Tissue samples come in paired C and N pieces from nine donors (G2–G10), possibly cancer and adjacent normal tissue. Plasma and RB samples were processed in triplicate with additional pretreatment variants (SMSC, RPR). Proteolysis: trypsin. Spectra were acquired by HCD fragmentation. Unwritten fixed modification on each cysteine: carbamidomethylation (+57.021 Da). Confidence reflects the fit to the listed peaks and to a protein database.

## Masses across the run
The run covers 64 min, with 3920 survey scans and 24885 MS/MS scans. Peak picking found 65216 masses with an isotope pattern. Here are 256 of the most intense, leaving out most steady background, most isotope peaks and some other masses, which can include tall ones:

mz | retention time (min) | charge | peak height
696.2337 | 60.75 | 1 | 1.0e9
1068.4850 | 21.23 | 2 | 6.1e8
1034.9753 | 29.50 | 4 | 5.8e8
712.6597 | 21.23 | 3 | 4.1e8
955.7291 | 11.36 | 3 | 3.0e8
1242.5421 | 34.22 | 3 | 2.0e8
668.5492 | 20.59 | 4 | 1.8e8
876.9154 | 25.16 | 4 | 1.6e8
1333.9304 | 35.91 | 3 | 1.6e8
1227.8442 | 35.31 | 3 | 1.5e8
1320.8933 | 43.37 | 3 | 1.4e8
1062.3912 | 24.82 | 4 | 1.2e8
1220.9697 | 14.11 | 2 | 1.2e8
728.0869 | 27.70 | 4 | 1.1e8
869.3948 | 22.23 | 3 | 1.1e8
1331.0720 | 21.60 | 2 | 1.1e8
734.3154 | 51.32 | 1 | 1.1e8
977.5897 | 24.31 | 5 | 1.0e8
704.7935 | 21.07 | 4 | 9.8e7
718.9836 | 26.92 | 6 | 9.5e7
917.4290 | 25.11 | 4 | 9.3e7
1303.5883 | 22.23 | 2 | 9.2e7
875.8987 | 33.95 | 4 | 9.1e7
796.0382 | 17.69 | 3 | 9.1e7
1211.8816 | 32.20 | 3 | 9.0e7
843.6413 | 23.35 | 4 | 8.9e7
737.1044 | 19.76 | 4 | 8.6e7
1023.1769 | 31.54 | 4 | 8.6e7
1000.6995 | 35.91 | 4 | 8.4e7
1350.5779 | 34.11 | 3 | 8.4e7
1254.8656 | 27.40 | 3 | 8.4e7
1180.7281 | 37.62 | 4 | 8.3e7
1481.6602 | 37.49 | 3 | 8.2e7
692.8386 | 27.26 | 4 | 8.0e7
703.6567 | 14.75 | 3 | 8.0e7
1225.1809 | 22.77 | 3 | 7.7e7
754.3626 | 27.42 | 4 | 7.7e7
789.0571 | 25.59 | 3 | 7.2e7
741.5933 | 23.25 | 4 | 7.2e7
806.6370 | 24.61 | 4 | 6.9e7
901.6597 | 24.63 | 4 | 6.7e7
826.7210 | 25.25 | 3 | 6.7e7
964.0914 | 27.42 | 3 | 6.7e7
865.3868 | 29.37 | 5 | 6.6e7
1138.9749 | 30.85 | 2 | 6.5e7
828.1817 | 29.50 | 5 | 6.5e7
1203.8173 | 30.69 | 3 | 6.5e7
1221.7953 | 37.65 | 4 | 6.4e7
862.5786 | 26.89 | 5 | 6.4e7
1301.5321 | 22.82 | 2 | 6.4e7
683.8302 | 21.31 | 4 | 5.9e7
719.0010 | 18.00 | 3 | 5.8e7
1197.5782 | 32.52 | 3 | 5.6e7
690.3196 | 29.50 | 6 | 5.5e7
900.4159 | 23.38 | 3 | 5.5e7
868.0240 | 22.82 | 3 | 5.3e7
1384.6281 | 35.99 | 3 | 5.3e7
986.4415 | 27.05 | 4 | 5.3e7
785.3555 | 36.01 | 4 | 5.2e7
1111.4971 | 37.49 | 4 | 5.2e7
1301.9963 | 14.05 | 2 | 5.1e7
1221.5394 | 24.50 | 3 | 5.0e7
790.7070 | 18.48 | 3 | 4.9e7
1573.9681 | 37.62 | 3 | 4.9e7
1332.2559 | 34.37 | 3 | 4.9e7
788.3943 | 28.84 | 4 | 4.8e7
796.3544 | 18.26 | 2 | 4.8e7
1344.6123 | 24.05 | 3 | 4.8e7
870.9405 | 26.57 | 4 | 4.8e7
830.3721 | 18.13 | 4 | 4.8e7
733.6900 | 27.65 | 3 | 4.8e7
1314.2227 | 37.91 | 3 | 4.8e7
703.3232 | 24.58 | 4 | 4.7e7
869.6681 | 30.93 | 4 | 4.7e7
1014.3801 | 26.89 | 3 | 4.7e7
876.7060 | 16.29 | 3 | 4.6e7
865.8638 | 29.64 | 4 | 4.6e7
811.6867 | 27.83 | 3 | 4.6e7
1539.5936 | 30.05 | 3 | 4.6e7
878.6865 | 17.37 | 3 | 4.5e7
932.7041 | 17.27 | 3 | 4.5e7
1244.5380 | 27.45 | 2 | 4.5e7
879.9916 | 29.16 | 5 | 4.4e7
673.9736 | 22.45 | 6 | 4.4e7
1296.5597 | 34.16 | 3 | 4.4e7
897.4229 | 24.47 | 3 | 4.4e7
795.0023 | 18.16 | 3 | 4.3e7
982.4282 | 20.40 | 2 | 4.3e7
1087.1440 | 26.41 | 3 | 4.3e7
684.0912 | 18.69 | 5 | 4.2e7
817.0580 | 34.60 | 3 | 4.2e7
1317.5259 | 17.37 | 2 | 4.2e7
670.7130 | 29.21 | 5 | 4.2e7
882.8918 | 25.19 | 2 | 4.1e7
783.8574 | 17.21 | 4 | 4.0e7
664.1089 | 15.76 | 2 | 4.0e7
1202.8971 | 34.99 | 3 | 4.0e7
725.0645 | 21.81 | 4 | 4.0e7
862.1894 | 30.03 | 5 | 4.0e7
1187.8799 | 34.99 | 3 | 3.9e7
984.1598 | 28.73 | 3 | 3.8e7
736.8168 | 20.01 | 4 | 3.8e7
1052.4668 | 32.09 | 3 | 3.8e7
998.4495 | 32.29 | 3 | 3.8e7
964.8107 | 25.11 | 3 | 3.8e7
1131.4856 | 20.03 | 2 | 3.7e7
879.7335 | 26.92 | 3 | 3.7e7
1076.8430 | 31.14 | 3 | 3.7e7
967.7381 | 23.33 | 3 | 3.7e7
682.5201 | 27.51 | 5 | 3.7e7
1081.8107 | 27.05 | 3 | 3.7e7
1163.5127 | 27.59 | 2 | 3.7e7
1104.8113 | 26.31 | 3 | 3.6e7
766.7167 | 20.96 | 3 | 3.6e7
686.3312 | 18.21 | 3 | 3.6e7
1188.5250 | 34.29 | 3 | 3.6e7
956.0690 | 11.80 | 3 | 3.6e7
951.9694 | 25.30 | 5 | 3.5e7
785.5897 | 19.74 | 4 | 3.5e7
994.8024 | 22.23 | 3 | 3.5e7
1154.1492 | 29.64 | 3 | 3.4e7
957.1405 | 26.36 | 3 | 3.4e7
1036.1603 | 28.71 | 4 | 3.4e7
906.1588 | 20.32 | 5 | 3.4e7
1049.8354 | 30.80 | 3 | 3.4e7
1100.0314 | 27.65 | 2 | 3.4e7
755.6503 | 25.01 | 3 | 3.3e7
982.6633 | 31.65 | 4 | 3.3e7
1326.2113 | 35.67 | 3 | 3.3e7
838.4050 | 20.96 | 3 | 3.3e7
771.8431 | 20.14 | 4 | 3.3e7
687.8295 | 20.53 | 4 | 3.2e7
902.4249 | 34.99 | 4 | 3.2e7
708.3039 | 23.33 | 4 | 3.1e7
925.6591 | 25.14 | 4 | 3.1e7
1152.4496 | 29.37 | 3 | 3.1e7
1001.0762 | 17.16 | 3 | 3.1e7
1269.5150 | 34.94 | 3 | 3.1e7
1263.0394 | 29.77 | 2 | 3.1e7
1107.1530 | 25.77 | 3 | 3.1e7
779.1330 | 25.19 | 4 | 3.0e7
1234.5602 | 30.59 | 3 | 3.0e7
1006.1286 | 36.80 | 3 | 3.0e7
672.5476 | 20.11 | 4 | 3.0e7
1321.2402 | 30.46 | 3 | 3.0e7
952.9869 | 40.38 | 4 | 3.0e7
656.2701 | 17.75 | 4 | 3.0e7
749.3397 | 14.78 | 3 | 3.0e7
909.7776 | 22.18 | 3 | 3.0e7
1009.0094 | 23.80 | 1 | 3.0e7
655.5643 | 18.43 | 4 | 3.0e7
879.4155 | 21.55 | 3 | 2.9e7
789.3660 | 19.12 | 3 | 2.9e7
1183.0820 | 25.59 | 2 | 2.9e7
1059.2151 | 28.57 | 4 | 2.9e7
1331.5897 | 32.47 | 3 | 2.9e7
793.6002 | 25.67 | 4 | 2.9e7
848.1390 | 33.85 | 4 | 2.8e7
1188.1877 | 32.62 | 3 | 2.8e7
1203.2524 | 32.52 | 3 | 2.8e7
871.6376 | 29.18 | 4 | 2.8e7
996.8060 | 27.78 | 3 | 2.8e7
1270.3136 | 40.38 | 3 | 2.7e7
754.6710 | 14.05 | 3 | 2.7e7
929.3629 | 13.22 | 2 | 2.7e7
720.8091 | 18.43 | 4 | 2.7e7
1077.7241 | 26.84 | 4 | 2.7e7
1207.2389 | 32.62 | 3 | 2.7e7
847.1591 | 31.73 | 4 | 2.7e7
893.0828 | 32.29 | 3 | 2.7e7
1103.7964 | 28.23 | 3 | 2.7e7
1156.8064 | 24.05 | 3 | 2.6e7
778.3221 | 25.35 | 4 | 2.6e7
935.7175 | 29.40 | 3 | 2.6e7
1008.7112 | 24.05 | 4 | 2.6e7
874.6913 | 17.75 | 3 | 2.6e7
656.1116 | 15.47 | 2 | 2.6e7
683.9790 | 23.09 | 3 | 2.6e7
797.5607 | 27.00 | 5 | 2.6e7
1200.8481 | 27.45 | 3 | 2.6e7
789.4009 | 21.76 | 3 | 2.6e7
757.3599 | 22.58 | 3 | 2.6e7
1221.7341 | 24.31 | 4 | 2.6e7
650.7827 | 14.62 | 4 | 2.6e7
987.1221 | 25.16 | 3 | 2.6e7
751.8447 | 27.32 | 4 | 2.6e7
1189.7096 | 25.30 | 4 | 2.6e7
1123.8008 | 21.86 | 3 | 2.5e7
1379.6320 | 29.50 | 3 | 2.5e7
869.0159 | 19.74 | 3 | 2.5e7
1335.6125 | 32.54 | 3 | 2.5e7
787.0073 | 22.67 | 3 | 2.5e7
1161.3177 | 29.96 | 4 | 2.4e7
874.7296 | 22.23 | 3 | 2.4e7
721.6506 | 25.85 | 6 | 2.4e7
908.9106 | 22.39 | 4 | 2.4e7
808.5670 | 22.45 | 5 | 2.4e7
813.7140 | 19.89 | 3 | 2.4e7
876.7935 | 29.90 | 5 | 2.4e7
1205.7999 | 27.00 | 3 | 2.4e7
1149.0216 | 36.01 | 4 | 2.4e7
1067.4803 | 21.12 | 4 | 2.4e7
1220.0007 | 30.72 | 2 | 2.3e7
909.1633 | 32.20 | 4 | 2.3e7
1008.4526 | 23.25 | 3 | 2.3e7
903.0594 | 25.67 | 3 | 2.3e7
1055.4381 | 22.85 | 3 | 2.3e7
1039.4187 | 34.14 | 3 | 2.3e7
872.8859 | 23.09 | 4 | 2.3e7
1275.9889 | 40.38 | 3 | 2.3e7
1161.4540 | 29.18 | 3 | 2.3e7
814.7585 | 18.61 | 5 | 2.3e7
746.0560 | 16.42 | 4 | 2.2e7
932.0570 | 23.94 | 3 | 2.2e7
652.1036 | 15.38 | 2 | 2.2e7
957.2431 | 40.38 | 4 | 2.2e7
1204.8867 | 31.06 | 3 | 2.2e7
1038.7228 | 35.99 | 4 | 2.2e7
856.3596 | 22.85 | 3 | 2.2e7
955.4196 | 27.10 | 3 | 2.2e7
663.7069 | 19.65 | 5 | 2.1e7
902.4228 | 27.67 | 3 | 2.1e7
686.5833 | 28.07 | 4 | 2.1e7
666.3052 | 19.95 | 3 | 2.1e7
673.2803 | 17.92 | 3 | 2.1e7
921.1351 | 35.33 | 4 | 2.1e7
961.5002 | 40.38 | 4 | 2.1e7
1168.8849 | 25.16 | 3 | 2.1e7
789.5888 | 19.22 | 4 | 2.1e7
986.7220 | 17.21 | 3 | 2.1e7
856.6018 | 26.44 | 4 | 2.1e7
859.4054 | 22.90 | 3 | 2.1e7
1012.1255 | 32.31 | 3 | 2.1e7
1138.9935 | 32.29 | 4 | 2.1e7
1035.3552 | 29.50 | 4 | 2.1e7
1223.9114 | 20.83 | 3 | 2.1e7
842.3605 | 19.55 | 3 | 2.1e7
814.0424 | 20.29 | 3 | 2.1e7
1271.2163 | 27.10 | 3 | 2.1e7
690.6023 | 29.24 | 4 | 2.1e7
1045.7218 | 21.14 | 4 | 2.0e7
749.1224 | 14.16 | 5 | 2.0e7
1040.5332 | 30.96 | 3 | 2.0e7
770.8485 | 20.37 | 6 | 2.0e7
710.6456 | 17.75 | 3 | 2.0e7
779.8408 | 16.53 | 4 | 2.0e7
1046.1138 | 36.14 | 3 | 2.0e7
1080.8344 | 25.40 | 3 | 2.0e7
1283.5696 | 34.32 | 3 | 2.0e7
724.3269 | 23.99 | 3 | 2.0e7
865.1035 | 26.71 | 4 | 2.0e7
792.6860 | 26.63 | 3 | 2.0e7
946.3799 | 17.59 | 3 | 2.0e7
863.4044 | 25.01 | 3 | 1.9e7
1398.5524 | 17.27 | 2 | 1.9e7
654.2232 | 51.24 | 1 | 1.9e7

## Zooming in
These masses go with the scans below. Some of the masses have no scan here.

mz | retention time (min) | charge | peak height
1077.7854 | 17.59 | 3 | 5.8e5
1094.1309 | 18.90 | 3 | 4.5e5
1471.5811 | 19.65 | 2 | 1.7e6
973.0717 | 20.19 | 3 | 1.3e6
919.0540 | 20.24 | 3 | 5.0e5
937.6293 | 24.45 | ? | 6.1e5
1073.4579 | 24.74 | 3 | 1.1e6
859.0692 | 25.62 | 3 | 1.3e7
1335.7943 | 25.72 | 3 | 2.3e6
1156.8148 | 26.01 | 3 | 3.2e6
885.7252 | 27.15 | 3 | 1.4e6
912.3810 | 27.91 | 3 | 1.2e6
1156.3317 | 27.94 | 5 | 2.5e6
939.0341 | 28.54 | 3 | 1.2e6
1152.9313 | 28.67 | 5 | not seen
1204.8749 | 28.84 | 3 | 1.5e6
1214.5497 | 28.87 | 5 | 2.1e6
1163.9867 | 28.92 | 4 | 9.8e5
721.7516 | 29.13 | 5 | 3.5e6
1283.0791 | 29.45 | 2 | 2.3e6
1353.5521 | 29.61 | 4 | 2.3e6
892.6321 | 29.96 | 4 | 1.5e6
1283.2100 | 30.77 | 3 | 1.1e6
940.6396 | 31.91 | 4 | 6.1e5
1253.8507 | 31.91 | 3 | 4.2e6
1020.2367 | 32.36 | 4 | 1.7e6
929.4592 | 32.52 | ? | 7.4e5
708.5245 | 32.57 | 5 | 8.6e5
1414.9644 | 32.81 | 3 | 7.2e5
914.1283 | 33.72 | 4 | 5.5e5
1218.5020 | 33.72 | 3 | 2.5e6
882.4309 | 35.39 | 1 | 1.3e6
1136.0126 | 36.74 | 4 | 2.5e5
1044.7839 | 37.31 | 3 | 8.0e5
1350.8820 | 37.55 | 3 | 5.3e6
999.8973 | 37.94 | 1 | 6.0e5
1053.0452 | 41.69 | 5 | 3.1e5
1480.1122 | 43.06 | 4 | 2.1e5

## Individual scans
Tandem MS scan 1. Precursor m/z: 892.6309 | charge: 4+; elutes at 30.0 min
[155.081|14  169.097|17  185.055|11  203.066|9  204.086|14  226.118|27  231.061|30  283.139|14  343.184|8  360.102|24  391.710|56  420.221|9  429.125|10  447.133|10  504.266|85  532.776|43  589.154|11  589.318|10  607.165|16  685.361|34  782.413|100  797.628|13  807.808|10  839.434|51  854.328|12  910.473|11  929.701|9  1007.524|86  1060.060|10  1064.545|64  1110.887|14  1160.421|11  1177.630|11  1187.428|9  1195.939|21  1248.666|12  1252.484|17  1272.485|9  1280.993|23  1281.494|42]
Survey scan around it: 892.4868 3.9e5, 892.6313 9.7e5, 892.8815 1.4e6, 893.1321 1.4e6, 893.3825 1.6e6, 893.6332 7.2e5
Explained peaks: 155.081 (GP internal), 169.097 (PA internal), 203.066 (a2), 226.118 (GPA internal), 231.061 (b2), 283.139 (GPAG internal), 343.184 (y7++), 360.102 (b3), 391.710 (y8++), 420.221 (y9++), 429.125 (b4-H2O), 447.133 (b4), 504.266 (y11++), 532.776 (y12++), 589.154 (b5-H2O), 589.318 (y13++), 607.165 (b5), 685.361 (y7), 782.413 (y8), 839.434 (y9), 910.473 (y10), 1007.524 (y11), 1064.545 (y12), 1110.887 (b19++), 1160.421 (b20++), 1177.630 (y13), 1187.428 (b21-NH3++), 1195.939 (b21++), 1248.666 (y14), 1252.484 (b22++), 1272.485 (b23-NH3++), 1280.993 (b23++), 1281.494 (b23++ isotope)
Call: DDESCPDLPHSCSCSETNEVALGPAGPP[Oxidation]GGP[Oxidation]GLR
Assignment confidence: 0.35

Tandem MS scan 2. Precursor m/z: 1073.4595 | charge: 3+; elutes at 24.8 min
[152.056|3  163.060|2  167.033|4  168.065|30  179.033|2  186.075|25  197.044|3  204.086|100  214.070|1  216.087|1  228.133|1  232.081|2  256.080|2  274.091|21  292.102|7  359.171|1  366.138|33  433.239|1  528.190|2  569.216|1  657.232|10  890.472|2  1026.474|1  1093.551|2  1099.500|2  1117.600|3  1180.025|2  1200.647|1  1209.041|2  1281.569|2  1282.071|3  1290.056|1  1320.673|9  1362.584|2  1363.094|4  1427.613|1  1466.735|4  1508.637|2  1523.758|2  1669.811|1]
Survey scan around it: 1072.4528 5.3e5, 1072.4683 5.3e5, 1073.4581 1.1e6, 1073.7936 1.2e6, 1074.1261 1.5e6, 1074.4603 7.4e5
Explained peaks: 168.065 (ox HexNAc-2H2O), 186.075 (ox HexNAc-H2O), 204.086 (ox HexNAc), 228.133 (b2), 274.091 (ox NeuAc-H2O), 292.102 (ox NeuAc), 359.171 (PFN internal), 366.138 (ox HexHexNAc), 433.239 (y4), 528.190 (ox Hex2HexNAc), 657.232 (ox HexHexNAcNeuAc), 890.472 (y8), 1117.600 (Y0), 1320.673 (Y1), 1466.735 (Y1+Fuc), 1523.758 (Y2), 1669.811 (Y2+Fuc)
Call: VQPFN[Glycan:HexNAc5Hex4Fuc1NeuAc1]VTQGK
Assignment confidence: 0.90

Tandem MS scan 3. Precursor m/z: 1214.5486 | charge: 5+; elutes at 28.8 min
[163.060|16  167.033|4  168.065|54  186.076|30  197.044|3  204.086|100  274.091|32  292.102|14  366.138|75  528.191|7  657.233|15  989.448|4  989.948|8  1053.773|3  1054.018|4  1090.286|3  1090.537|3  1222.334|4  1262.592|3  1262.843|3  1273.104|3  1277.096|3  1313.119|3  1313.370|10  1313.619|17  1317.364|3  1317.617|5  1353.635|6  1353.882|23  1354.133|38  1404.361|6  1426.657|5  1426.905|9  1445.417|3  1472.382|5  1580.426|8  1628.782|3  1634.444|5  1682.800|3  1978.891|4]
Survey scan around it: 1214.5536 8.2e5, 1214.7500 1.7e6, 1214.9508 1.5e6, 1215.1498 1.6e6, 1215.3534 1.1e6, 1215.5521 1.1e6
Explained peaks: no assignments
Call: none found

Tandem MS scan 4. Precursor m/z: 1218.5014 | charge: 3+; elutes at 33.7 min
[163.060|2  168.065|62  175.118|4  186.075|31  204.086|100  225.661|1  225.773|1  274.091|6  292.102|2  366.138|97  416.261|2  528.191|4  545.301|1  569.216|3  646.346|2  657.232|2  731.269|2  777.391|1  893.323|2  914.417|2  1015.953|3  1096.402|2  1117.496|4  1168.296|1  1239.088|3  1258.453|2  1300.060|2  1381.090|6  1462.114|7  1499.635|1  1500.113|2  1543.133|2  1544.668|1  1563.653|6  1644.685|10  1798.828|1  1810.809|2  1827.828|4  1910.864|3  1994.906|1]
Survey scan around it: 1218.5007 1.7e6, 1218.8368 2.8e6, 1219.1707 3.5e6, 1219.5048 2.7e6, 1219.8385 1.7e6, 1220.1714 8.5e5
Explained peaks: 168.065 (ox HexNAc-2H2O), 175.118 (y1), 186.075 (ox HexNAc-H2O), 204.086 (ox HexNAc), 366.138 (ox HexHexNAc), 416.261 (y3), 528.191 (ox Hex2HexNAc), 545.301 (y4), 646.346 (y5), 777.391 (y6), 914.417 (Y0++), 1015.953 (Y1++), 1117.496 (Y2++), 1827.828 (Y0)
Call: GTFTDCALANMTEQIR carrying about 1826 Da of N-glycan of unsettled composition
Assignment confidence: 0.90

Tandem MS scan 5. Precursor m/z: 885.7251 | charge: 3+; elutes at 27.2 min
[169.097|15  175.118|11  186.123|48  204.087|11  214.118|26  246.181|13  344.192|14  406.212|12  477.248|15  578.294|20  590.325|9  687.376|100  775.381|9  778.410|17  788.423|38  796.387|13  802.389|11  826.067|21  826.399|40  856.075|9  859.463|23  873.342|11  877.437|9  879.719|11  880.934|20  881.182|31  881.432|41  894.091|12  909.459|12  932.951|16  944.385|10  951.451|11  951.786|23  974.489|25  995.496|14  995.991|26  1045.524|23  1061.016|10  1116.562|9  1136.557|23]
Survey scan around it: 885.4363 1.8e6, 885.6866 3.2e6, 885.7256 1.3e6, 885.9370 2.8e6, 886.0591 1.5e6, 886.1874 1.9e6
Explained peaks: 169.097 (b2-NH3), 186.123 (b2), 246.181 (y2), 406.212 (y3), 477.248 (y4), 578.294 (y5), 778.410 (y7), 859.463 (y8-H2O), 873.342 (b8), 879.719 (p-H2O+++), 944.385 (b9), 974.489 (y9-H2O), 1136.557 (y11)
Call: KGGS[Phospho]YTQAASSDSAQGSDVSLTACKV
Assignment confidence: 0.40
Alternatives: KGGSY[Phospho]TQAASSDSAQGSDVSLTACKV (confidence 0.30); KGGSYT[Phospho]QAASSDSAQGSDVSLTACKV (confidence 0.10)
The doubt is over which residue is modified.

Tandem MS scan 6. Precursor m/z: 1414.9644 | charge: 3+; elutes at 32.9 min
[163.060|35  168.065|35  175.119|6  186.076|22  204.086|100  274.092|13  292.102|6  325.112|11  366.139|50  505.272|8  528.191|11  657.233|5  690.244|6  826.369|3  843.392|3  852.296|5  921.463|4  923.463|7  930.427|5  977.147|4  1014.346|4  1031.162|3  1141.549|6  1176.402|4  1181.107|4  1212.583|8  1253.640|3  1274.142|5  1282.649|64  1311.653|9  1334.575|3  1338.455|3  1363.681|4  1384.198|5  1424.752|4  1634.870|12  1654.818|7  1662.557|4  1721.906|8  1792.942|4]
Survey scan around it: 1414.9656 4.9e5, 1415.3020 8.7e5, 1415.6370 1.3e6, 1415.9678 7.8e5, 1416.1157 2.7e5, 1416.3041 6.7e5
Explained peaks: 168.065 (ox HexNAc-2H2O), 175.119 (y1), 186.076 (ox HexNAc-H2O), 204.086 (ox HexNAc), 274.092 (ox NeuAc-H2O), 292.102 (ox NeuAc), 366.139 (ox HexHexNAc), 505.272 (y5), 528.191 (ox Hex2HexNAc), 657.233 (ox HexHexNAcNeuAc), 826.369 (b9-NH3), 843.392 (b9), 930.427 (b10), 977.147 (Y3+++), 1031.162 (Y4+++), 1181.107 (Y0++), 1253.640 (b13), 1282.649 (Y1++), 1384.198 (Y2++)
Call: VTNSNANAASPLIVAGYNVSGSVR plus an N-glycan near 1882 Da; its composition is open
Assignment confidence: 0.90

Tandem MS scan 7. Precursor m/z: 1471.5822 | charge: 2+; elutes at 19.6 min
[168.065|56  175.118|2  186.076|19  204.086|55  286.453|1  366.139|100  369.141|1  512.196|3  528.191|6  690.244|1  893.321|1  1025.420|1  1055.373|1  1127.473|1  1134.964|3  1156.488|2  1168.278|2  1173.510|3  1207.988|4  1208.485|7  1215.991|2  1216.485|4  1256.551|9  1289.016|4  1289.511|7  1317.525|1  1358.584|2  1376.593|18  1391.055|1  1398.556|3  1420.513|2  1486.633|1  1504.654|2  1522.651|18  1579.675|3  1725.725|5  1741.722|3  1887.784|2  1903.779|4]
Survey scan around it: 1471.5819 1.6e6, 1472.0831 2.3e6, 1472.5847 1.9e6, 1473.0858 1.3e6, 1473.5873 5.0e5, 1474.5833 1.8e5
Explained peaks: no assignments
Call: no peptide assigned

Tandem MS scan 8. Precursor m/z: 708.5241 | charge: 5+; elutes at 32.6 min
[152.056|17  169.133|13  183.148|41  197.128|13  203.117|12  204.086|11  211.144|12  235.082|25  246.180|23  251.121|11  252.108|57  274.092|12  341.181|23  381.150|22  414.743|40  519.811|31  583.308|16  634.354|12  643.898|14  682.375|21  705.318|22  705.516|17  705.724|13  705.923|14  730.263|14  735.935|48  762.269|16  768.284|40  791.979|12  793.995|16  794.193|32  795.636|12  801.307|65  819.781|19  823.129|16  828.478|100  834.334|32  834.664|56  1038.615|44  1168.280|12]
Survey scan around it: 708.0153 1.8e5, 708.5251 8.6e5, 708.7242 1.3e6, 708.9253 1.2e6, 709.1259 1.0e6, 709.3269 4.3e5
Explained peaks: 169.133 (PV-CO internal), 183.148 (PL-CO internal), 197.128 (PV internal), 211.144 (PL internal), 235.082 (b2-NH3), 246.180 (y2), 252.108 (b2), 341.181 (PDK internal), 381.150 (b3), 414.743 (y7++), 519.811 (y9++), 583.308 (PDKIE internal), 634.354 (y17+++), 643.898 (b19+++), 682.375 (PDKIEV internal), 735.935 (b21+++), 762.269 (b15++), 768.284 (b22+++), 801.307 (b23+++), 819.781 (b16++), 828.478 (y7), 834.334 (b24+++), 834.664 (b24+++ isotope), 1038.615 (y9)
Call: NHETDGGSAHGDDDDDGPHFEPVVPLPDKIEVK
Assignment confidence: 0.90

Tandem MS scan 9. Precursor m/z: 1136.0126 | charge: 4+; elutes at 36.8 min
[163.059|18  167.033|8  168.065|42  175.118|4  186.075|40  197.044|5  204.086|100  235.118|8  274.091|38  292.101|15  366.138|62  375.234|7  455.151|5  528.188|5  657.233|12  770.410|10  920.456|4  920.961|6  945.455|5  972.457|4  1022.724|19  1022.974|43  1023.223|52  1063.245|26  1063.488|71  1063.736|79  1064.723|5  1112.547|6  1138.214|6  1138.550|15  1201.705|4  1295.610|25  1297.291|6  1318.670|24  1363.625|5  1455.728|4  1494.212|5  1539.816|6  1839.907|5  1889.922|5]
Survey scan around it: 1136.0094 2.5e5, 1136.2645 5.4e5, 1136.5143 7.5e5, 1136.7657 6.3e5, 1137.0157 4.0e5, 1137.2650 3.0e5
Explained peaks: no assignments
Call: no confident match

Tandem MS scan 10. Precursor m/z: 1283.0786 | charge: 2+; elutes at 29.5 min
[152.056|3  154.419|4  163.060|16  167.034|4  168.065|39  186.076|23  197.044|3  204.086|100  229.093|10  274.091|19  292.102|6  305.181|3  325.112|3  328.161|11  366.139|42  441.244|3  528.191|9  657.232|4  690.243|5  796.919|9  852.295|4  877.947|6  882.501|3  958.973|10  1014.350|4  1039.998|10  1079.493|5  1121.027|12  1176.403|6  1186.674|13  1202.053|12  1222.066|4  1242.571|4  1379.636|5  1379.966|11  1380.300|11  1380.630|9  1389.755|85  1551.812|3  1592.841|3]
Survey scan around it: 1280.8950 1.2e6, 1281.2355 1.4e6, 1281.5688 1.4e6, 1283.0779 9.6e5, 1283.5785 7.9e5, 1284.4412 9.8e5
Explained peaks: 168.065 (ox HexNAc-2H2O), 186.076 (ox HexNAc-H2O), 204.086 (ox HexNAc), 229.093 (b2), 305.181 (y3), 328.161 (b3), 366.139 (ox HexHexNAc), 441.244 (b4), 528.191 (ox Hex2HexNAc), 796.919 (Y2++), 877.947 (Y3++), 882.501 (b8), 958.973 (Y4++), 1039.998 (Y5++), 1186.674 (Y0), 1389.755 (Y1), 1592.841 (Y2)
Call: NNVITLNITGK carrying about 1378 Da of N-glycan of unsettled composition
Assignment confidence: 0.90

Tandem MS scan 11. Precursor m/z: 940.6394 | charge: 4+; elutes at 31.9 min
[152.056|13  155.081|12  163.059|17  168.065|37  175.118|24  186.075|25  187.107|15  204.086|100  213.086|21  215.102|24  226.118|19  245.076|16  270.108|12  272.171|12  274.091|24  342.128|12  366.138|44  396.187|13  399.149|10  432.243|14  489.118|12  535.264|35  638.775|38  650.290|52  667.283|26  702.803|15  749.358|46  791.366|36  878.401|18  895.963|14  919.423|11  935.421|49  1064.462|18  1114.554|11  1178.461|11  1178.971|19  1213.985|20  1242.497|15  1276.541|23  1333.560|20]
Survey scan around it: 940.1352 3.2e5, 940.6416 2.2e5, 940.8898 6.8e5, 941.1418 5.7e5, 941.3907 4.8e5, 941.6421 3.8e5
Explained peaks: 155.081 (GP internal), 175.118 (y1), 187.107 (a2), 213.086 (PD internal), 215.102 (b2), 226.118 (AGP internal), 245.076 (DE internal), 270.108 (GPD internal), 342.128 (PDE internal), 399.149 (GPDE internal), 535.264 (y4), 638.775 (y11++), 650.290 (y5), 667.283 (y12++), 702.803 (y13++), 749.358 (y6), 878.401 (y7), 935.421 (y8), 1064.462 (y9), 1178.461 (b21++), 1178.971 (b21++ isotope), 1213.985 (b22++), 1242.497 (b23++), 1276.541 (y11), 1333.560 (y12)
Call: VDVDEYDENKFVDEEDGGDGQAGPDEGEVDSCLR
Assignment confidence: 0.90

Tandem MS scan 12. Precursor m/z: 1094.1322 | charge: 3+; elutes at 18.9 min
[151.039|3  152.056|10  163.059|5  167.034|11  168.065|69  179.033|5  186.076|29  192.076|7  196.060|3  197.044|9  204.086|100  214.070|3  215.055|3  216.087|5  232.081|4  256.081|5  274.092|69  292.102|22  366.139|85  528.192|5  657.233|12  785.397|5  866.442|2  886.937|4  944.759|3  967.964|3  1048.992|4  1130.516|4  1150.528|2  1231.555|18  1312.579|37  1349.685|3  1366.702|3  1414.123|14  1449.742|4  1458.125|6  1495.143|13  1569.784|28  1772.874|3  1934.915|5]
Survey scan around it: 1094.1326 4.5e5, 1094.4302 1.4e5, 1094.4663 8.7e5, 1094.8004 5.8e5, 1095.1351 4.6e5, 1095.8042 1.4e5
Explained peaks: no assignments
Call: not identified

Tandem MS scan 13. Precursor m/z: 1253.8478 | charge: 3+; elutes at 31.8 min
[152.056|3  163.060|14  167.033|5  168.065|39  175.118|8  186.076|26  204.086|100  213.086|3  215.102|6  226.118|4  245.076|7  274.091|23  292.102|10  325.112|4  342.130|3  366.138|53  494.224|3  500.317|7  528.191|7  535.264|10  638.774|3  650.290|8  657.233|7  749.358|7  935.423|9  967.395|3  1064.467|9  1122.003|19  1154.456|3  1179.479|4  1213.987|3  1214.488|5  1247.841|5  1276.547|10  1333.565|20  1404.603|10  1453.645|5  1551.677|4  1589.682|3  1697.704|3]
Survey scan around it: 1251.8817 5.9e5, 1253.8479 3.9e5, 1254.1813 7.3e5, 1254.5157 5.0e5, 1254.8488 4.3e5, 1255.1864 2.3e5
Same neutral mass as scan 11, at another charge and at about the same time. The peaks in common include scan 11's y4, y5, y6, y8, y9, y11, y11++ and y12.
Explained peaks: 175.118 (y1), 215.102 (b2), 226.118 (AGP internal), 342.130 (PDE internal), 528.191 (PDEGE internal), 535.264 (y4), 638.774 (y11++), 650.290 (y5), 749.358 (y6), 935.423 (y8), 967.395 (y19++), 1064.467 (y9), 1213.987 (b22++), 1214.488 (b22++ isotope), 1247.841 (p-H2O+++), 1276.547 (y11), 1333.565 (y12), 1404.603 (y13), 1453.645 (b12), 1589.682 (y15), 1697.704 (b14)
Call: VDVDEYDENKFVDEEDGGDGQAGPDEGEVDSCLR
Assignment confidence: 0.90

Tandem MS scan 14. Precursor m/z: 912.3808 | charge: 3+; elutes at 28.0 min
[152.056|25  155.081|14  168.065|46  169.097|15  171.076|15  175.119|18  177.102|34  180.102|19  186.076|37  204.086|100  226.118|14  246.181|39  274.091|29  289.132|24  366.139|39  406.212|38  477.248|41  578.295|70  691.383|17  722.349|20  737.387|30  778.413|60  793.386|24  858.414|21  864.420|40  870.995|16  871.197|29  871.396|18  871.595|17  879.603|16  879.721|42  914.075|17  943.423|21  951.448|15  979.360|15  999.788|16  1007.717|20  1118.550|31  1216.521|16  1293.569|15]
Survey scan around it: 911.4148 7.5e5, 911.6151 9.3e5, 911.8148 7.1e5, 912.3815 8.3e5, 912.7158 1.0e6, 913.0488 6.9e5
Explained peaks: 169.097 (b2-NH3), 226.118 (b3-NH3), 246.181 (y2), 289.132 (b6-NH3++), 406.212 (y3), 477.248 (y4), 578.295 (y5), 691.383 (y6), 722.349 (b7), 778.413 (y7), 793.386 (b8), 864.420 (b9), 879.721 (p-H3PO4+++), 951.448 (b10), 979.360 (b19++), 1118.550 (y11-H3PO4), 1216.521 (y11), 1293.569 (b14-H3PO4)
Call: KGGSYTQAASSDS[Phospho]AQGS[Phospho]DVSLTACKV
Assignment confidence: 0.40
Alternatives: KGGSYTQAASS[Phospho]DSAQGS[Phospho]DVSLTACKV (confidence 0.40)
The doubt is over which residue is modified.

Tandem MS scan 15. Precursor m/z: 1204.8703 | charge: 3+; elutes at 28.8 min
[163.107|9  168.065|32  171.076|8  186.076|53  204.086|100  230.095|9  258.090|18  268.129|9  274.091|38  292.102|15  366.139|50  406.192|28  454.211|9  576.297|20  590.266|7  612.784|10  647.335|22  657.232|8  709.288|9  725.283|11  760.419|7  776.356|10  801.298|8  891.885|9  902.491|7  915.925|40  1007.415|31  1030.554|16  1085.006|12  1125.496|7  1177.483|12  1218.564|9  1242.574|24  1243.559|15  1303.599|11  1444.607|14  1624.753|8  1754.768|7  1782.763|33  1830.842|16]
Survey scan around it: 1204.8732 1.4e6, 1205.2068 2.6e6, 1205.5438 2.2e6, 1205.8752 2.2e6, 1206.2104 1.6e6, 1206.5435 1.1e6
Explained peaks: no assignments
Call: no reliable match

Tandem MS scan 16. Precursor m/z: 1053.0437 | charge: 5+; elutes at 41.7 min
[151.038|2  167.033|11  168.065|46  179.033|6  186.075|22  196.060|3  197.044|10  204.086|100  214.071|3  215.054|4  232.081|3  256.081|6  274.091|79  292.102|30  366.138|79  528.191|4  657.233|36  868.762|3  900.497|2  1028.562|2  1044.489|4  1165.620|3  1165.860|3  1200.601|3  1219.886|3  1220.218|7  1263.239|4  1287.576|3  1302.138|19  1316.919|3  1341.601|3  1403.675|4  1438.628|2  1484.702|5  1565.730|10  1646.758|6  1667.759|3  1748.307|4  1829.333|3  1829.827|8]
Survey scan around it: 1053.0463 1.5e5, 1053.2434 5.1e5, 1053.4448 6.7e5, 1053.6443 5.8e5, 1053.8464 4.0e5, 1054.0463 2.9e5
Explained peaks: no assignments
Call: unidentified

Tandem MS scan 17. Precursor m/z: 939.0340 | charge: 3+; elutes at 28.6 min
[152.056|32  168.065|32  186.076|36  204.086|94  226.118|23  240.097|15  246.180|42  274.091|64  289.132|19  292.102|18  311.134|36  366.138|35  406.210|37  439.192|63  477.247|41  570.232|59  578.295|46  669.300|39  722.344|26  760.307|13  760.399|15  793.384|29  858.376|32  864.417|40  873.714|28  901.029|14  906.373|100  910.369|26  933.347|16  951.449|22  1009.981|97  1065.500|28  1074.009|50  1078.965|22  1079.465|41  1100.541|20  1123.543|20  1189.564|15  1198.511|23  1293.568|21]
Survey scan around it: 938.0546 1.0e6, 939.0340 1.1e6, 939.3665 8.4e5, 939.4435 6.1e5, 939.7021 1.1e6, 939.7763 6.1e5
Explained peaks: 226.118 (b3-NH3), 246.180 (y2), 289.132 (b6-NH3++), 406.210 (y3), 477.247 (y4), 578.295 (y5), 722.344 (b7), 760.307 (b15++), 760.399 (y7-H3PO4), 793.384 (b8), 858.376 (y7), 864.417 (b9), 906.373 (p-H3PO4+++), 951.449 (b10), 1198.511 (y11-H3PO4), 1293.568 (b14-H3PO4)
Call: KGGSYTQAASS[Phospho]DSAQGS[Phospho]DVS[Phospho]LTACKV
Assignment confidence: 0.40
Alternatives: KGGSYTQAASSDS[Phospho]AQGS[Phospho]DVS[Phospho]LTACKV (confidence 0.40)
The doubt is over which residue is modified.

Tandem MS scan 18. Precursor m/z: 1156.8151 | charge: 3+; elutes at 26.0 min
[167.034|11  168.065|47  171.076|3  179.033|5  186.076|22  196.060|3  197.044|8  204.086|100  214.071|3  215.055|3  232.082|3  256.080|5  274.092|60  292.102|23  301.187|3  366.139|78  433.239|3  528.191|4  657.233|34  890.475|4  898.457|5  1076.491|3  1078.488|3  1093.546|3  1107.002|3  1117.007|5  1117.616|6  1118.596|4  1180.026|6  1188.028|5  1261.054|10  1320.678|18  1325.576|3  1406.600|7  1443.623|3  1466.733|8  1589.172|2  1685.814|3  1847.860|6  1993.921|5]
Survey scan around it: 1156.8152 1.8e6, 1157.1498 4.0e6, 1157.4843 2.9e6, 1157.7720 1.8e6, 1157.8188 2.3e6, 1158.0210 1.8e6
Explained peaks: 168.065 (ox HexNAc-2H2O), 186.076 (ox HexNAc-H2O), 204.086 (ox HexNAc), 274.092 (ox NeuAc-H2O), 292.102 (ox NeuAc), 366.139 (ox HexHexNAc), 433.239 (y4), 528.191 (ox Hex2HexNAc), 657.233 (ox HexHexNAcNeuAc), 890.475 (y8), 1117.616 (Y0), 1320.678 (Y1), 1466.733 (Y1+Fuc), 1685.814 (Y3), 1847.860 (Y4)
Call: VQPFN[Glycan:HexNAc4Hex5Fuc1NeuAc2]VTQGK
Assignment confidence: 0.90

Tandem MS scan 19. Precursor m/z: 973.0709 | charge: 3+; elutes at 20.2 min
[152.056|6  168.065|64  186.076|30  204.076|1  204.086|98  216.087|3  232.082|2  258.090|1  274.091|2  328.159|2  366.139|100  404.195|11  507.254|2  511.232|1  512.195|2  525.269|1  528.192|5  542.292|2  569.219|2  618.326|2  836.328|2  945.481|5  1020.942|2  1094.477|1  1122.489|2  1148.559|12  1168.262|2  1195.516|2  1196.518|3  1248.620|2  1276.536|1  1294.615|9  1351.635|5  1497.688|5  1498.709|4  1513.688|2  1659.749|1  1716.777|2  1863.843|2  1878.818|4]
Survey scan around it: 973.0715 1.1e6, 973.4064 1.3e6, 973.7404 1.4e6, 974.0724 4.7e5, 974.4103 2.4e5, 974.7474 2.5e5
Explained peaks: 168.065 (ox HexNAc-2H2O), 186.076 (ox HexNAc-H2O), 204.086 (ox HexNAc), 258.090 (PC internal), 328.159 (b4), 366.139 (ox HexHexNAc), 404.195 (y3), 512.195 (ox HexHexNAcFuc), 525.269 (b6-NH3), 528.192 (ox Hex2HexNAc), 542.292 (b6), 618.326 (y5), 945.481 (Y0), 1148.559 (Y1), 1294.615 (Y1+Fuc), 1351.635 (Y2), 1497.688 (Y2+Fuc), 1513.688 (Y3)
Call: GGN[Glycan:HexNAc5Hex5Fuc1]VTLPCK
Assignment confidence: 0.90

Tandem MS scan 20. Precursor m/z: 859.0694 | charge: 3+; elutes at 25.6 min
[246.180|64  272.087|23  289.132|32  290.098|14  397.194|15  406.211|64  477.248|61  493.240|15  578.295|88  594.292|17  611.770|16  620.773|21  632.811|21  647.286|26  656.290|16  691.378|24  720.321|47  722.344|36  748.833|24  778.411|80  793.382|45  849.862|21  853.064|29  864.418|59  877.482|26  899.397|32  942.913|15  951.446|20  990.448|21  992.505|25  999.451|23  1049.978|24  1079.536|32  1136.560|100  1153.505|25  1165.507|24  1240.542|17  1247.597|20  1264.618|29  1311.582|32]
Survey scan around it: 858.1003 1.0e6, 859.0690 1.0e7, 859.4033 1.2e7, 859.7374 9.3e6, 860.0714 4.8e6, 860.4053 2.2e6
Explained peaks: 246.180 (y2), 272.087 (SSD-H2O internal), 289.132 (b6-NH3++), 290.098 (SSD internal), 397.194 (b8++), 406.211 (y3), 477.248 (y4), 493.240 (b5), 578.295 (y5), 594.292 (b6), 611.770 (b13-H2O++), 620.773 (b13++), 632.811 (y12++), 647.286 (b14-H2O++), 656.290 (b14++), 691.378 (y6), 720.321 (b15++), 722.344 (b7), 748.833 (b16++), 778.411 (y7), 793.382 (b8), 849.862 (b18++), 853.064 (p-H2O+++), 864.418 (b9), 877.482 (y8), 899.397 (b19++), 942.913 (b20++), 951.446 (b10), 990.448 (b21-H2O++), 992.505 (y9), 999.451 (b21++), 1049.978 (b22++), 1079.536 (y10), 1136.560 (y11), 1153.505 (b12), 1165.507 (b24++), 1240.542 (b13), 1247.597 (y12-NH3), 1264.618 (y12), 1311.582 (b14)
Call: KGGSYTQAASSDSAQGSDVSLTACKV
Assignment confidence: 0.99

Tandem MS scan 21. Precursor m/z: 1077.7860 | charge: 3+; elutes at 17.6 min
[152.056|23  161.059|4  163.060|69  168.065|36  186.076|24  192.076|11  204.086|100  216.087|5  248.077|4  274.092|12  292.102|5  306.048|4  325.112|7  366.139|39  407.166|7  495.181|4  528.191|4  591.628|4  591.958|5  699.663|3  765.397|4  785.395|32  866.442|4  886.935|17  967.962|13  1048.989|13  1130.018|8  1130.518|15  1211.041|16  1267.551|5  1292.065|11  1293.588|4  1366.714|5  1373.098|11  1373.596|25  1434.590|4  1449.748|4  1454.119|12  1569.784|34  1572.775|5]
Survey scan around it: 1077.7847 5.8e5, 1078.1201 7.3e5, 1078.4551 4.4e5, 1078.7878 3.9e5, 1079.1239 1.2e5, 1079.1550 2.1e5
Explained peaks: no assignments
Call: no confident match

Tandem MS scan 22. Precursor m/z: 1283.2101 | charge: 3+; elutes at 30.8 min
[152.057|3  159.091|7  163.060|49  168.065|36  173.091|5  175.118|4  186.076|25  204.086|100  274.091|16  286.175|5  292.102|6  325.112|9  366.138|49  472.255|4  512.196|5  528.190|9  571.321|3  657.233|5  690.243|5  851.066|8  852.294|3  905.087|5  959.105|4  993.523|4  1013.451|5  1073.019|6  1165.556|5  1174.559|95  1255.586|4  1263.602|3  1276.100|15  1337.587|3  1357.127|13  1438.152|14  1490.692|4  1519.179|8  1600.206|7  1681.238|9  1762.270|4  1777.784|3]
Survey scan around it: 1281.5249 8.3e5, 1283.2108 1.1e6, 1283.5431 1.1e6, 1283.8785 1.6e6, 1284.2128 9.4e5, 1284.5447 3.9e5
Explained peaks: 159.091 (imm(W)), 168.065 (ox HexNAc-2H2O), 173.091 (b2), 175.118 (y1), 186.076 (ox HexNAc-H2O), 204.086 (ox HexNAc), 286.175 (b3), 366.138 (ox HexHexNAc), 472.255 (b4), 528.190 (ox Hex2HexNAc), 571.321 (b5), 851.066 (Y2+++), 905.087 (Y3+++), 959.105 (Y4+++), 1073.019 (Y0++), 1174.559 (Y1++), 1276.100 (Y2++), 1337.587 (b12-H2O), 1357.127 (Y3++), 1438.152 (Y4++), 1519.179 (Y5++)
Call: TALWVATDHNMDNTSTVLR with an N-glycan of about 1703 Da, composition not settled
Assignment confidence: 0.90

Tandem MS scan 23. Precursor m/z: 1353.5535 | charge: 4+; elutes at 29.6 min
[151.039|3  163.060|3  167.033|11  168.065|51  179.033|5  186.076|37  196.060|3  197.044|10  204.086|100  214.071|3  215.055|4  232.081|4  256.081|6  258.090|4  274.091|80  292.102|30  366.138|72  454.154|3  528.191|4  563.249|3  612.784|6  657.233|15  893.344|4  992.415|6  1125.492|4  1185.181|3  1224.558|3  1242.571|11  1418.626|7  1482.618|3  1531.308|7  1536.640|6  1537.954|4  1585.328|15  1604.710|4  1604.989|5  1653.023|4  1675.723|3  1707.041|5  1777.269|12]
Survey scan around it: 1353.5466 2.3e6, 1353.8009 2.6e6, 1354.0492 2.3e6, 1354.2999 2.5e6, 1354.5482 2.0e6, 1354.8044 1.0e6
Explained peaks: no assignments
Call: unidentified

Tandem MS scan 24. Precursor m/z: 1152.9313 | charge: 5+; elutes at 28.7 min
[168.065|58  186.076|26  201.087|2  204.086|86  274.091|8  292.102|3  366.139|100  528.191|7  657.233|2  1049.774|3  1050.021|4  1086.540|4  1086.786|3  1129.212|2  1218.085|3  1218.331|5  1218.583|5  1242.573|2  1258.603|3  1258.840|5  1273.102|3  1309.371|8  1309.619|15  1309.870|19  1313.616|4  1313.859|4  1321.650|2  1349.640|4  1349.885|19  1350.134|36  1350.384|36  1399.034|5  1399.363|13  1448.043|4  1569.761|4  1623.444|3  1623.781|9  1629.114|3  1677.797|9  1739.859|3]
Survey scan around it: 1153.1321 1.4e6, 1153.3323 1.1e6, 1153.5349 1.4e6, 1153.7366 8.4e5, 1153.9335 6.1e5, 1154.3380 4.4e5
Explained peaks: no assignments
Call: not identified

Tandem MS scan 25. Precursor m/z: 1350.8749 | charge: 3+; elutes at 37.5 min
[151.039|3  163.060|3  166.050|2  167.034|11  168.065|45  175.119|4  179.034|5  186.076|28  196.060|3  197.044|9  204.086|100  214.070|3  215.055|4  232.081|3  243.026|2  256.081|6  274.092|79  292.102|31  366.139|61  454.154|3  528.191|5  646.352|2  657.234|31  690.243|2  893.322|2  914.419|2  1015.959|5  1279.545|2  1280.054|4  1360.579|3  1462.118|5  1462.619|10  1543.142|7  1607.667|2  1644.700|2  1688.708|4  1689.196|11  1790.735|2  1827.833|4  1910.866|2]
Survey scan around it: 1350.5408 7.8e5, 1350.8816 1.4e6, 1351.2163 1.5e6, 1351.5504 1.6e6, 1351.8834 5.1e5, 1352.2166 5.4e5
Explained peaks: no assignments
Call: no confident match

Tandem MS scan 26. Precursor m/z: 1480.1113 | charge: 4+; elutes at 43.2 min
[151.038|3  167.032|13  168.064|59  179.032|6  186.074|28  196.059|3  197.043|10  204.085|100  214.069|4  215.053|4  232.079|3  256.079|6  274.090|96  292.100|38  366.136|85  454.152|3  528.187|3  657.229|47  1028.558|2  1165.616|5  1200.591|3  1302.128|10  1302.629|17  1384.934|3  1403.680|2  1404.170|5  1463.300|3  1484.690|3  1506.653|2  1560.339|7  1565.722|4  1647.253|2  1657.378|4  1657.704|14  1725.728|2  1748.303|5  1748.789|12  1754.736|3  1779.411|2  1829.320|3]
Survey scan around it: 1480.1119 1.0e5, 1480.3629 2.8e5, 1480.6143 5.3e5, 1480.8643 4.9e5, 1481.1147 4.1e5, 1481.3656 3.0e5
Explained peaks: no assignments
Call: unidentified

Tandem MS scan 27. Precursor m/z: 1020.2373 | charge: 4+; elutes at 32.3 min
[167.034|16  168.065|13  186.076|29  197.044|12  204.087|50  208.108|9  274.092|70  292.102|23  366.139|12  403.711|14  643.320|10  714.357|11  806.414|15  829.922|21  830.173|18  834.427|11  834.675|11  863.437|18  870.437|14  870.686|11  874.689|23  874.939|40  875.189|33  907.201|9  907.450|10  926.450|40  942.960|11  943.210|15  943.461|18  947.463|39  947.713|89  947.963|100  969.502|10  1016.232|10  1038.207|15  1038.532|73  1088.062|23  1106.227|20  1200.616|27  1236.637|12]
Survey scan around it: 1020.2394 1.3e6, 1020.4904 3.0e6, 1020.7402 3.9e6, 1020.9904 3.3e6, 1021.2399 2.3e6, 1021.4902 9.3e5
Explained peaks: no assignments
Call: no peptide assigned

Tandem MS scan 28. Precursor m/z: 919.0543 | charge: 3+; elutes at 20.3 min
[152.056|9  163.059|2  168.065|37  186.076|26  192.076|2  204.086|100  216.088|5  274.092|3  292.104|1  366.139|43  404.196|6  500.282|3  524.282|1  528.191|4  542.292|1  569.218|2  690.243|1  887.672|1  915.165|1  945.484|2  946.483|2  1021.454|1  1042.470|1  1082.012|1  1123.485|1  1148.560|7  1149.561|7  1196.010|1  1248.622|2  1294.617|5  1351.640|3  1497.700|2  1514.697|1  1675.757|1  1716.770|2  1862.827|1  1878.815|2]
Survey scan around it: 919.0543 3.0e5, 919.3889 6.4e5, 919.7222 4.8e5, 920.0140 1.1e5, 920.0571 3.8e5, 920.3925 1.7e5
Explained peaks: no assignments
Call: none found

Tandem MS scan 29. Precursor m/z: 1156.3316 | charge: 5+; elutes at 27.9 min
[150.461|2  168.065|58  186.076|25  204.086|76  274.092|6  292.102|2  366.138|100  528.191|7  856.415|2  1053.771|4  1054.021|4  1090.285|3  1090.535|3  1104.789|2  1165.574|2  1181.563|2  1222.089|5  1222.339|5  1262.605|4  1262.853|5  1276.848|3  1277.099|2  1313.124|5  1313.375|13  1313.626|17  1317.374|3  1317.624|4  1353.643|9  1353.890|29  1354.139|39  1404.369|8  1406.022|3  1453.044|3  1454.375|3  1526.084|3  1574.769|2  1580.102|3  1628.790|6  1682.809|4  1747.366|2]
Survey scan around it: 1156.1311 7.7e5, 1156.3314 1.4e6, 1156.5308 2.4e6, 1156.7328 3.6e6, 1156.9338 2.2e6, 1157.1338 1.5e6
Explained peaks: no assignments
Call: unidentified

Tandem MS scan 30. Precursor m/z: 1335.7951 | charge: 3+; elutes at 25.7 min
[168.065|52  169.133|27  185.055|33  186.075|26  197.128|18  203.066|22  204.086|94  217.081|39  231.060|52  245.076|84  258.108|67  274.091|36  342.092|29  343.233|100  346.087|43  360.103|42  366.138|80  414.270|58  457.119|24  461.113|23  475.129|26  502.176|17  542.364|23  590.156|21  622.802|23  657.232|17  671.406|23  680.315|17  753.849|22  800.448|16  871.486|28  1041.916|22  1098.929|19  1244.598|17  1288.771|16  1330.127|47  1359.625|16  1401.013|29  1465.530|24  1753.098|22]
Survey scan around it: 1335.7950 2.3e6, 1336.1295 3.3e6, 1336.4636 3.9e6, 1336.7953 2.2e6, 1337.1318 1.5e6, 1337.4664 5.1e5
Explained peaks: 258.108 (b3), 342.092 (DED-H2O internal), 343.233 (y3), 346.087 (DDD internal), 360.103 (DED internal), 414.270 (y4), 461.113 (DDDD internal), 475.129 (DEDD internal), 502.176 (b5), 542.364 (y5), 622.802 (y11++), 671.406 (y6), 680.315 (y12++), 753.849 (y13++), 800.448 (y7), 871.486 (y8), 1098.929 (y19++), 1244.598 (y11), 1330.127 (p-NH3+++), 1359.625 (y12)
Call: AADEDDDDDDEEDDDEDDDDDDFDDEEAEEKAPVK
Assignment confidence: 0.90

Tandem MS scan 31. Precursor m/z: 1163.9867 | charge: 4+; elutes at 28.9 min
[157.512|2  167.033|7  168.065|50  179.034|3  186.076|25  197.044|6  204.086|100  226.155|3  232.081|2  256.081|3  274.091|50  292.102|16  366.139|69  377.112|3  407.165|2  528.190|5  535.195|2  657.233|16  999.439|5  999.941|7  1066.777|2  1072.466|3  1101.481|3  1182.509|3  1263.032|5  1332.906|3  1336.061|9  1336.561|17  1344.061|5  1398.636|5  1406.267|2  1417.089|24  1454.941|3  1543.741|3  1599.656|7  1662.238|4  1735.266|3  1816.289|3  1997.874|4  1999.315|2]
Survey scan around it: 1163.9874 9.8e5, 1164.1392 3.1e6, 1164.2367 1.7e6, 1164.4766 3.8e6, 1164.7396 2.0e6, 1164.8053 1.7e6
Explained peaks: no assignments
Call: no reliable match

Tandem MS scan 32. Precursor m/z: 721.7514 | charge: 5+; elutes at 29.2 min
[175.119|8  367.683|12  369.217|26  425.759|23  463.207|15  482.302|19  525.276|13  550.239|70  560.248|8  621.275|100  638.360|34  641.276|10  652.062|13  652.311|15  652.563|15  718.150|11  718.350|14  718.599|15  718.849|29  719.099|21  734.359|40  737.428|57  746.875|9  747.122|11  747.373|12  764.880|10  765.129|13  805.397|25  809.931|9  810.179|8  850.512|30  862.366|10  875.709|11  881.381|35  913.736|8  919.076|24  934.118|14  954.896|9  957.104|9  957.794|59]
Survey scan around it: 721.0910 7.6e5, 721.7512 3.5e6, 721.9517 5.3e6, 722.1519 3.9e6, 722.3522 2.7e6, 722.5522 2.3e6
Explained peaks: 175.119 (y1), 367.683 (y6++), 369.217 (b7++), 425.759 (b8++), 463.207 (y3), 482.302 (b9++), 525.276 (b5), 550.239 (y4), 621.275 (y5), 638.360 (b6), 718.150 (p-H2O^5), 718.350 (p-NH3^5), 734.359 (y6), 737.428 (b7), 805.397 (y7), 850.512 (b8), 881.381 (y24+++), 919.076 (y25+++), 934.118 (b26+++), 957.794 (b27+++)
Call: KNNPAIVIIGNN[Deamidated]GQIHYDHQNDGASQALASCQR
Assignment confidence: 0.50
Alternatives: KNNPAIVIIGNNGQIHYDHQN[Deamidated]DGASQALASCQR (confidence 0.10); KNNPAIVIIGN[Deamidated]NGQIHYDHQNDGASQALASCQR (confidence 0.10)
The doubt is over which residue is modified.

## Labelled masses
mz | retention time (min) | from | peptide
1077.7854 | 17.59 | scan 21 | unknown
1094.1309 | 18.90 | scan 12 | unknown
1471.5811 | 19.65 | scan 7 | unknown
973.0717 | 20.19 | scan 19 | GGN[Glycan:HexNAc5Hex5Fuc1]VTLPCK
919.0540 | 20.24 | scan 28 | unknown
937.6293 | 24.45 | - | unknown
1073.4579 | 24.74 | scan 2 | VQPFN[Glycan:HexNAc5Hex4Fuc1NeuAc1]VTQGK
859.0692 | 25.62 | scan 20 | KGGSYTQAASSDSAQGSDVSLTACKV
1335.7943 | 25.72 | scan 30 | AADEDDDDDDEEDDDEDDDDDDFDDEEAEEKAPVK
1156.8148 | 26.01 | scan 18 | VQPFN[Glycan:HexNAc4Hex5Fuc1NeuAc2]VTQGK
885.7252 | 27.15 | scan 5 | KGGS[Phospho]YTQAASSDSAQGSDVSLTACKV (site uncertain)
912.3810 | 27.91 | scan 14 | KGGSYTQAASSDS[Phospho]AQGS[Phospho]DVSLTACKV (site uncertain)
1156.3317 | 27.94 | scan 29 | unknown
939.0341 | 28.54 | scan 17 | KGGSYTQAASS[Phospho]DSAQGS[Phospho]DVS[Phospho]LTACKV (site uncertain)
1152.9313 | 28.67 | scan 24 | unknown
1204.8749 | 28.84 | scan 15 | unknown
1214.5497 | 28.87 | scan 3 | unknown
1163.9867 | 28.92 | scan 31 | unknown
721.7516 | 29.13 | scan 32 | KNNPAIVIIGNN[Deamidated]GQIHYDHQNDGASQALASCQR (uncertain)
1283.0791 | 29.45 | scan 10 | NNVITLNITGK carrying about 1378 Da of N-glycan of unsettled composition
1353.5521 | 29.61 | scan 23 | unknown
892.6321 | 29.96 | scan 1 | DDESCPDLPHSCSCSETNEVALGPAGPP[Oxidation]GGP[Oxidation]GLR (only a guess)
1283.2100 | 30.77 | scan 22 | TALWVATDHNMDNTSTVLR, glycosylated (about 1703 Da of glycan, composition uncertain)
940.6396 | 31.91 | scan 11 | VDVDEYDENKFVDEEDGGDGQAGPDEGEVDSCLR
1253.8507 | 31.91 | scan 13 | VDVDEYDENKFVDEEDGGDGQAGPDEGEVDSCLR
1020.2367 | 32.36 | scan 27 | unknown
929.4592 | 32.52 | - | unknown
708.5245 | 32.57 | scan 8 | NHETDGGSAHGDDDDDGPHFEPVVPLPDKIEVK
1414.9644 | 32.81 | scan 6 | VTNSNANAASPLIVAGYNVSGSVR with an N-glycan of about 1882 Da, composition not settled
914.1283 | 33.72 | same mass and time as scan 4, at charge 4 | GTFTDCALANMTEQIR carrying about 1826 Da of N-glycan of unsettled composition
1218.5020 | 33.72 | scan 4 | GTFTDCALANMTEQIR with an N-glycan of about 1826 Da, composition not settled
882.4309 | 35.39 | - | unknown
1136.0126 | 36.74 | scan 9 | unknown
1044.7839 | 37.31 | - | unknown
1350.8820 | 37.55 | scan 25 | unknown
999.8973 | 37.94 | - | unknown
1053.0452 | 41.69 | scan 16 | unknown
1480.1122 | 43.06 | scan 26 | unknown